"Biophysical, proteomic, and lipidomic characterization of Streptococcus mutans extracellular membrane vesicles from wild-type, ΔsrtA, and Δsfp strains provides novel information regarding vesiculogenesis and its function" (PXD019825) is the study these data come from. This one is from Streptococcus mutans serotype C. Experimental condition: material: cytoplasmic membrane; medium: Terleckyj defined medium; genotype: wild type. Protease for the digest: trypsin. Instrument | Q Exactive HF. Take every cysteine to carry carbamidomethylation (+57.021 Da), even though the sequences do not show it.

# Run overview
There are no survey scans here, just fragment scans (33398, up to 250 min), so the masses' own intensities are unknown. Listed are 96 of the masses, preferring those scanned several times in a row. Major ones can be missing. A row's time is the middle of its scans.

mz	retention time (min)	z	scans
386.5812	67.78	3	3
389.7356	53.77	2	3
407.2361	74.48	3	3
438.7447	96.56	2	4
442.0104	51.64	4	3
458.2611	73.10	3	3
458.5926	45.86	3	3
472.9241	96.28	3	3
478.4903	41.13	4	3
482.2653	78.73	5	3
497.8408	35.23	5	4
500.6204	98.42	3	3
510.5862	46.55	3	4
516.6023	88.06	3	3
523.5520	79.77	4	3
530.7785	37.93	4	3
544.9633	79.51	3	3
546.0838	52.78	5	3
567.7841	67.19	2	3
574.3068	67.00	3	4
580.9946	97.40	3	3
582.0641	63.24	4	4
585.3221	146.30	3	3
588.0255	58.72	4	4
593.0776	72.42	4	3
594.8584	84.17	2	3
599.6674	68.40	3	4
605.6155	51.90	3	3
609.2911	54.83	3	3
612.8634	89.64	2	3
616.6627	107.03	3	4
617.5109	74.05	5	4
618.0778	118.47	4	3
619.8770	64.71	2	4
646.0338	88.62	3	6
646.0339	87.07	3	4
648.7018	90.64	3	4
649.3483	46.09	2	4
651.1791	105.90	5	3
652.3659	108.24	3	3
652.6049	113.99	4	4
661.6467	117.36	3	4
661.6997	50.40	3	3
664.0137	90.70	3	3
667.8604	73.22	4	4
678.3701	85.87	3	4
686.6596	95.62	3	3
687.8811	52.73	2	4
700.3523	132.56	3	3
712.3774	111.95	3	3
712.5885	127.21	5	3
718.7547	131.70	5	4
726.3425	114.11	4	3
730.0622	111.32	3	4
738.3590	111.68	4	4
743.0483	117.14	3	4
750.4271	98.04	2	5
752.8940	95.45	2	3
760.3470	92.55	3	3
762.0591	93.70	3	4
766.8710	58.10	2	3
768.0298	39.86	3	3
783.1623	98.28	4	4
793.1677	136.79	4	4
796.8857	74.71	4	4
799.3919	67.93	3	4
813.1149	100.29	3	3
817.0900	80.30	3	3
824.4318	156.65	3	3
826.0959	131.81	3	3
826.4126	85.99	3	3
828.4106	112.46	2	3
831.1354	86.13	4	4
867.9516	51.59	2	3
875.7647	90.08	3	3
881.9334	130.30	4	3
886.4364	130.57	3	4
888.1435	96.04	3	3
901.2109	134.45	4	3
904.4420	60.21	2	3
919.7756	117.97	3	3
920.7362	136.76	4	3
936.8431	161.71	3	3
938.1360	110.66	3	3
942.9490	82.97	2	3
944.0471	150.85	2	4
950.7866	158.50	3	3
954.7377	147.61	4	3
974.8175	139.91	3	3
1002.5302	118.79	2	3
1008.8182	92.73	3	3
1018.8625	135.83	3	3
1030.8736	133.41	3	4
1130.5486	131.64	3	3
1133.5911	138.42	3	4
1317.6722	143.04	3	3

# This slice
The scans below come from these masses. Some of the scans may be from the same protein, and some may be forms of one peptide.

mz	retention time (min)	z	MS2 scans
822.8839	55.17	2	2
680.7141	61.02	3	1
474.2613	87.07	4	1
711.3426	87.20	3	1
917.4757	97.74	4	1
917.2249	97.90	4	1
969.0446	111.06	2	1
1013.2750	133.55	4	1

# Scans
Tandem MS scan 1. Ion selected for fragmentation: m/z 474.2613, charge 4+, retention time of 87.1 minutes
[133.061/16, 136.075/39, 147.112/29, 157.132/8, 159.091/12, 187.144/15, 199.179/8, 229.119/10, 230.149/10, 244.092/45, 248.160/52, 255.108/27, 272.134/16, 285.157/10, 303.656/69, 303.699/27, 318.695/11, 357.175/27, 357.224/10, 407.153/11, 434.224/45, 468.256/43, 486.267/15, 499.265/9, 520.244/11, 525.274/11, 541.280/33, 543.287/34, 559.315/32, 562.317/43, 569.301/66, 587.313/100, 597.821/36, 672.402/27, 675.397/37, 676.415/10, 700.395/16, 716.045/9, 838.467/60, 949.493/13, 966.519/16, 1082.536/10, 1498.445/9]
Ions assigned: 147.112 = y1 +K | 248.160 = y2 +T | 434.224 = y4 +GE | 562.317 = y5 +K | 675.397 = y6 +I | 838.467 = y7 +Y | 966.519 = y8 +Q | 541.280 = y9(2+) +D | 597.821 = y10(2+) +L | 272.134 = b2 +DR | 486.267 = b4 +LT | 587.313 = b5 +T | 700.395 = b6 +I | 230.149 = y2-H2O | 949.493 = y8-NH3 | 255.108 = b2-NH3 | 468.256 = b4-H2O | 569.301 = b5-H2O | 285.157 = b5-H2O(2+) | 357.224 = a3 | 559.315 = a5 | 672.402 = a6 | 229.119 = internal LD | 244.092 = internal DQ | 357.175 = internal LDQ | 407.153 = internal DQY | 136.075 = imm Y
Proposed peptide: DRLTTILDQYIKGETK
Chance of being right: 0.99
Could also be: none close
Protein: GntR family transcriptional regulator (IGS65_002340, A0AAX1K3N4)

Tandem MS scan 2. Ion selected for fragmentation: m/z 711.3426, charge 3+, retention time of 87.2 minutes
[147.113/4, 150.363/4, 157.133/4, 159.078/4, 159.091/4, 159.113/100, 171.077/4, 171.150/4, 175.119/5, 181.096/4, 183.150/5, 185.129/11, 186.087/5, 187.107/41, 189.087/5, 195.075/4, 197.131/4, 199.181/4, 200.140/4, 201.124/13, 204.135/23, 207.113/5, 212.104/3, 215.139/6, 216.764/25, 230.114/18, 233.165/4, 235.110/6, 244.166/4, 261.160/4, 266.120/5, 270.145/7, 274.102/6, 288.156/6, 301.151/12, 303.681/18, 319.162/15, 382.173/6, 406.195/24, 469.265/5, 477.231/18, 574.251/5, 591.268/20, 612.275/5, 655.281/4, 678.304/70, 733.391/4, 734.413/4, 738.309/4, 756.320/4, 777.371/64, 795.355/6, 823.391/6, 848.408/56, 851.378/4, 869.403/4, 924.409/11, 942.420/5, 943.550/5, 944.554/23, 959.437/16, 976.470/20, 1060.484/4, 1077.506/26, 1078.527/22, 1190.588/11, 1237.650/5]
Ions assigned: 147.113 = y1 +K | 204.135 = y2 +G | 319.162 = y3 +D | 406.195 = y4 +S | 477.231 = y5 +A | 591.268 = y6 +N | 678.304 = y7 +S | 777.371 = y8 +V | 848.408 = y9 +A | 976.470 = y10 +Q | 1077.506 = y11 +T | 1190.588 = y12 +I | 187.107 = b2 +SV | 288.156 = b3 +T | 795.355 = b8 | 942.420 = b9 +F | 301.151 = y3-H2O | 230.114 = y5-H2O(2+) | 574.251 = y6-NH3 | 959.437 = y10-NH3 | 1060.484 = y11-NH3 | 270.145 = b3-H2O | 924.409 = b9-H2O | 159.113 = a2 | 159.078 = internal AS | 171.077 = internal TS-H2O | 186.087 = internal NA | 189.087 = internal TS | 201.124 = internal VT | 215.139 = internal IT | 233.165 = internal FI-CO | 261.160 = internal FI | 274.102 = internal SGE | 382.173 = internal SFF
Proposed peptide: SVTSGESFFITQAVSNASDGK
Chance of being right: 0.99
Could also be: none close
Protein: HTH DNA-binding protein (SMU_329, Q8DVY0)

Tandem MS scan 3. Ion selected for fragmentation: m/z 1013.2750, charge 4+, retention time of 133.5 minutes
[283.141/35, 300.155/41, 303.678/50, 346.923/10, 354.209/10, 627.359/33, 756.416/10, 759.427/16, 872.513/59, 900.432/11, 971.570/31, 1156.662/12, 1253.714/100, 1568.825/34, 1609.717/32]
Ions assigned: 759.427 = y7 | 872.513 = y8 +I | 971.570 = y9 +V | 1156.662 = y11 +GQ | 1253.714 = y12 +P | 627.359 = y12(2+) | 1568.825 = y15 +PSM | 283.141 = internal PGQ | 300.155 = internal ELG
Proposed peptide: SVTSGESFFITQAVSNASDGKLALAPSMPGQVIALELGEK
Chance of being right: 0.60
Could also be: none close
Protein: HTH DNA-binding protein (SMU_329, Q8DVY0), if the peptide is right

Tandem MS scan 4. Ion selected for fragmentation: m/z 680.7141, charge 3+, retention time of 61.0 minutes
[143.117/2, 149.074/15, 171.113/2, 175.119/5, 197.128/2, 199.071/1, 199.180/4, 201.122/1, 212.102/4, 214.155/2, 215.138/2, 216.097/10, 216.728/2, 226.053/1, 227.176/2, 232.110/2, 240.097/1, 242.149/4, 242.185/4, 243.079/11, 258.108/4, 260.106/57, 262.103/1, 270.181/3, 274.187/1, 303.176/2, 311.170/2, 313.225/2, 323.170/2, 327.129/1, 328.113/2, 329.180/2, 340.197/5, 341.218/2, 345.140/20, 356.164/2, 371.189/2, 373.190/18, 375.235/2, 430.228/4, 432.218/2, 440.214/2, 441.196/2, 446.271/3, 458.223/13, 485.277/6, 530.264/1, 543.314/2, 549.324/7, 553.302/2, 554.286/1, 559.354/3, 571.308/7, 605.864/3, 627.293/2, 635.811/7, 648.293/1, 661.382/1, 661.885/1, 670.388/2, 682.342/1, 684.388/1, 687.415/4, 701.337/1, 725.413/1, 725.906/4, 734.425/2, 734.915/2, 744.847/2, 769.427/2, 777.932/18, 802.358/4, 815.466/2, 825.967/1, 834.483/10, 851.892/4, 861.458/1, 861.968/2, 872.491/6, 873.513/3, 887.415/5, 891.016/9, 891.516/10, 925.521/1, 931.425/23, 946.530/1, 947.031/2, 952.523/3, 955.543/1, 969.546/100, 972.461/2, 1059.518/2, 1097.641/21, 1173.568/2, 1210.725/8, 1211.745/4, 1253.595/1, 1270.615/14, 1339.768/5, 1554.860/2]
Ions assigned: 175.119 = y1 +R | 274.187 = y2 +V | 375.235 = y3 +T | 446.271 = y4 +A | 559.354 = y5 +L | 687.415 = y6 +Q | 815.466 = y7 +Q | 872.491 = y8 +G | 969.546 = y9 +P | 485.277 = y9(2+) | 1097.641 = y10 +K | 549.324 = y10(2+) | 1210.725 = y11 +I | 605.864 = y11(2+) | 1339.768 = y12 +E | 670.388 = y12(2+) | 1554.860 = y14 +SQ | 777.932 = y14(2+) | 891.016 = y16(2+) +II | 260.106 = b2 +MQ | 373.190 = b3 +I | 952.523 = y9-NH3 | 661.382 = y12-H2O(2+) | 725.413 = y13-H2O(2+) | 725.906 = y13-NH3(2+) | 825.967 = y15-NH3(2+) | 946.530 = y17-NH3(2+) | 243.079 = b2-NH3 | 356.164 = b3-NH3 | 232.110 = a2 | 199.180 = internal II-CO | 201.122 = internal IS | 214.155 = internal QI-CO | 216.097 = internal SQ | 227.176 = internal II | 240.097 = internal QE-H2O | 242.149 = internal QI | 242.185 = internal IK | 258.108 = internal QE | 311.170 = internal ISQ-H2O | 327.129 = internal SQE-H2O | 329.180 = internal ISQ | 345.140 = internal SQE | 371.189 = internal QEI | 458.223 = internal ISQE | 661.885 = y12-H2O(2+) isotope | 891.516 = y16(2+) isotope | 947.031 = y17-NH3(2+) isotope
Proposed peptide: MQIISQEIKPGQQLATVR
Chance of being right: 0.99
Could also be: none close
Protein: GntR family transcriptional regulator (IGS65_002340, A0AAX1K3N4)
Likely co-fragmented peptide: VGIAVDSMPNKPWTDEQR (3+), giving 270.181 = b3 | 303.176 = y2 | 341.218 = b4 | 432.218 = y3 | 648.293 = y5 | 931.425 = y7 | 1059.518 = y8 | 1173.568 = y9 | 1270.615 = y10

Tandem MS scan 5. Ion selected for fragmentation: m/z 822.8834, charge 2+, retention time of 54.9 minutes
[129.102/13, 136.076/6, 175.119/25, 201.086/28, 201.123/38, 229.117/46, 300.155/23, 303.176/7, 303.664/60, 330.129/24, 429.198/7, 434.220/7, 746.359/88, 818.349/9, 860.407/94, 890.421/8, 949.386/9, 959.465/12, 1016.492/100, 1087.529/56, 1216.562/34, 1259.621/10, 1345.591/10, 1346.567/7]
Ions assigned: 175.119 = y1 +R | 303.176 = y2 +Q | 434.220 = y3 +M | 746.359 = y6 +PNT | 860.407 = y7 +N | 959.465 = y8 +V | 1016.492 = y9 +G | 1087.529 = y10 +A | 1216.562 = y11 +E | 1345.591 = y12 +E | 229.117 = b2 +DL | 300.155 = b3 +A | 429.198 = b4 +E | 201.123 = a2 | 201.086 = internal AE | 330.129 = internal AEE
Proposed peptide: DLAEEAGVNPNTMQR
Chance of being right: 0.99
Could also be: none close
Protein: GntR family transcriptional regulator (IGS65_002340, A0AAX1K3N4)

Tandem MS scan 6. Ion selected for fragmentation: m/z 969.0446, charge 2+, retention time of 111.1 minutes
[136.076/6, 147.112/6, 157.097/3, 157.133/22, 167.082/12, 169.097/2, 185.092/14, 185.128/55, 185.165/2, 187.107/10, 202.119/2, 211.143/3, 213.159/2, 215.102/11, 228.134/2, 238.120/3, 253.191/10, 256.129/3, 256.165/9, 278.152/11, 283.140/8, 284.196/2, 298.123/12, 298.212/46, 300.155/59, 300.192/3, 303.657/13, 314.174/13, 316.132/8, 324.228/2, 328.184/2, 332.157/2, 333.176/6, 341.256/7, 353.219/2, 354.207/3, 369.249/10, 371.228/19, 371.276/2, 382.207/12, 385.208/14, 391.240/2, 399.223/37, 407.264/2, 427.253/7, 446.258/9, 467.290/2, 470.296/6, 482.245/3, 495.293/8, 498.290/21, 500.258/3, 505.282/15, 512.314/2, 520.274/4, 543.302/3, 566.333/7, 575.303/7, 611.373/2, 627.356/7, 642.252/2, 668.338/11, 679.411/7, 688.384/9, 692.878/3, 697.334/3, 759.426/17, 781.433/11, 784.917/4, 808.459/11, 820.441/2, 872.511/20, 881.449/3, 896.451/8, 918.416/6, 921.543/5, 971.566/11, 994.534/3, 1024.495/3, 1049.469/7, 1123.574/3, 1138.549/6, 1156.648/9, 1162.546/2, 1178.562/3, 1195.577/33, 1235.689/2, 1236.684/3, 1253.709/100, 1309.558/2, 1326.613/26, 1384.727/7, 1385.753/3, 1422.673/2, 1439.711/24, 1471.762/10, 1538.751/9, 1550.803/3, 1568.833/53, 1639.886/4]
Ions assigned: 147.112 = y1 +K | 333.176 = y3 +GE | 446.258 = y4 +L | 575.303 = y5 +E | 688.384 = y6 +L | 759.426 = y7 +A | 872.511 = y8 +I | 971.566 = y9 +V | 1156.648 = y11 +GQ | 1253.709 = y12 +P | 627.356 = y12(2+) | 1384.727 = y13 +M | 692.878 = y13(2+) | 1471.762 = y14 +S | 1568.833 = y15 +P | 784.917 = y15(2+) | 1639.886 = y16 +A | 820.441 = y16(2+) | 185.128 = b2 +LA | 298.212 = b3 +L | 369.249 = b4 +A | 781.433 = b8 | 1235.689 = y12-H2O | 1236.684 = y12-NH3 | 1550.803 = y15-H2O | 157.133 = a2 | 341.256 = a4 | 157.097 = internal PS-CO | 167.082 = internal PS-H2O | 169.097 = internal AP | 185.092 = internal PS | 185.165 = internal VI-CO | 213.159 = internal VI | 228.134 = internal QV | 238.120 = internal APS-H2O | 256.129 = internal APS | 256.165 = internal ALA | 283.140 = internal PGQ | 284.196 = internal VIA | 298.123 = internal PSM-H2O | 316.132 = internal PSM | 353.219 = internal ALAP | 382.207 = internal PGQV | 427.253 = internal IALE | 495.293 = internal PGQVI | 566.333 = internal PGQVIA
Proposed peptide: LALAPSMPGQVIALELGEK
Chance of being right: 0.99
Could also be: none close
Protein: HTH DNA-binding protein (SMU_329, Q8DVY0)
Likely co-fragmented peptide: AIDVVIMGNQDLYNIMK (2+), giving 278.152 = y2 | 300.155 = b3 | 399.223 = b4 | 498.290 = b5 | 505.282 = y4 | 611.373 = b6 | 668.338 = y5 | 896.451 = y7 | 1138.549 = y9 | 1195.577 = y10 | 1326.613 = y11

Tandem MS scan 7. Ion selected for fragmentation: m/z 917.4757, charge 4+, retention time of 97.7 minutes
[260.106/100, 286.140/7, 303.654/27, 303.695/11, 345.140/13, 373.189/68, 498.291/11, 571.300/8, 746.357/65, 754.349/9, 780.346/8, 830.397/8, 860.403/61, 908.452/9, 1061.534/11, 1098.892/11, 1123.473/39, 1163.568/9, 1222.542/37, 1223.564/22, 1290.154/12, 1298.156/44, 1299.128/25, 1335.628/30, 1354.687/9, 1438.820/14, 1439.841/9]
Ions assigned: 746.357 = y6 | 860.403 = y7 +N | 1298.156 = y24(2+) | 908.452 = y25(3+) +K | 260.106 = b2 +MQ | 373.189 = b3 +I | 830.397 = b7 | 1290.154 = b23(2+) | 345.140 = internal SQE
Proposed peptide: MQIISQEIKPGQQLATVRDLAEEAGVNPNTMQR as its M+1 isotope
Chance of being right: 0.90
Could also be: none close
Protein: GntR family transcriptional regulator (IGS65_002340, A0AAX1K3N4)

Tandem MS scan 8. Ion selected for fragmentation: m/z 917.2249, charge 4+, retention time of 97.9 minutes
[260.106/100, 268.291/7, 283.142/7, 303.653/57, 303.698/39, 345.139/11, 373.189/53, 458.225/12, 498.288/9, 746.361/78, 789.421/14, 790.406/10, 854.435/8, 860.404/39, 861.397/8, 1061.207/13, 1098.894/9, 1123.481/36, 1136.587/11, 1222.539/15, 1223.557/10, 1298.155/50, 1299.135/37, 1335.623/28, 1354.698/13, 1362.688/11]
Compared with scan 4, this peptide measures about 1625.75 Da heavier. Recurring here: scan 4's b2 and b3. Shifted by that mass, divided by the ion's charge: that scan's y9(2+) to 1298.155 (y24(2+) here).
Ions assigned: 746.361 = y6 | 860.404 = y7 +N | 1298.155 = y24(2+) | 260.106 = b2 +MQ | 373.189 = b3 +I | 789.421 = b14-NH3(2+) | 283.142 = internal PGQ | 345.139 = internal SQE | 458.225 = internal ISQE
Proposed peptide: MQIISQEIKPGQQLATVRDLAEEAGVNPNTMQR
Chance of being right: 0.60
Could also be: none close
Protein: GntR family transcriptional regulator (IGS65_002340, A0AAX1K3N4), if the peptide is right

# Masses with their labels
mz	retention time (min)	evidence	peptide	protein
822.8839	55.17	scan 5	DLAEEAGVNPNTMQR	GntR family transcriptional regulator (A0AAX1K3N4)
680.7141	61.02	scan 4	MQIISQEIKPGQQLATVR	GntR family transcriptional regulator (A0AAX1K3N4)
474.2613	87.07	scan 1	DRLTTILDQYIKGETK	GntR family transcriptional regulator (A0AAX1K3N4)
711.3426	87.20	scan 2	SVTSGESFFITQAVSNASDGK	HTH DNA-binding protein (Q8DVY0)
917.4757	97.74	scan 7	MQIISQEIKPGQQLATVRDLAEEAGVNPNTMQR as its M+1 isotope	GntR family transcriptional regulator (A0AAX1K3N4)
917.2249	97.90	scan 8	MQIISQEIKPGQQLATVRDLAEEAGVNPNTMQR (uncertain)	GntR family transcriptional regulator (A0AAX1K3N4), if the peptide is right
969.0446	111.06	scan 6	LALAPSMPGQVIALELGEK	HTH DNA-binding protein (Q8DVY0)
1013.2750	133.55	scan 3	SVTSGESFFITQAVSNASDGKLALAPSMPGQVIALELGEK (uncertain)	HTH DNA-binding protein (Q8DVY0), if the peptide is right

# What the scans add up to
- Scans 1, 4, 5 and 7: 4 peptides of GntR family transcriptional regulator (IGS65_002340, A0AAX1K3N4). These scans cover residues 21-53 and 108-123 of its 123 residues. Scan 8 may belong here too.
- Scans 2 and 6: 2 peptides of HTH DNA-binding protein (SMU_329, Q8DVY0). These scans cover residues 66-105 of its 237 residues. Scan 3 may belong here too.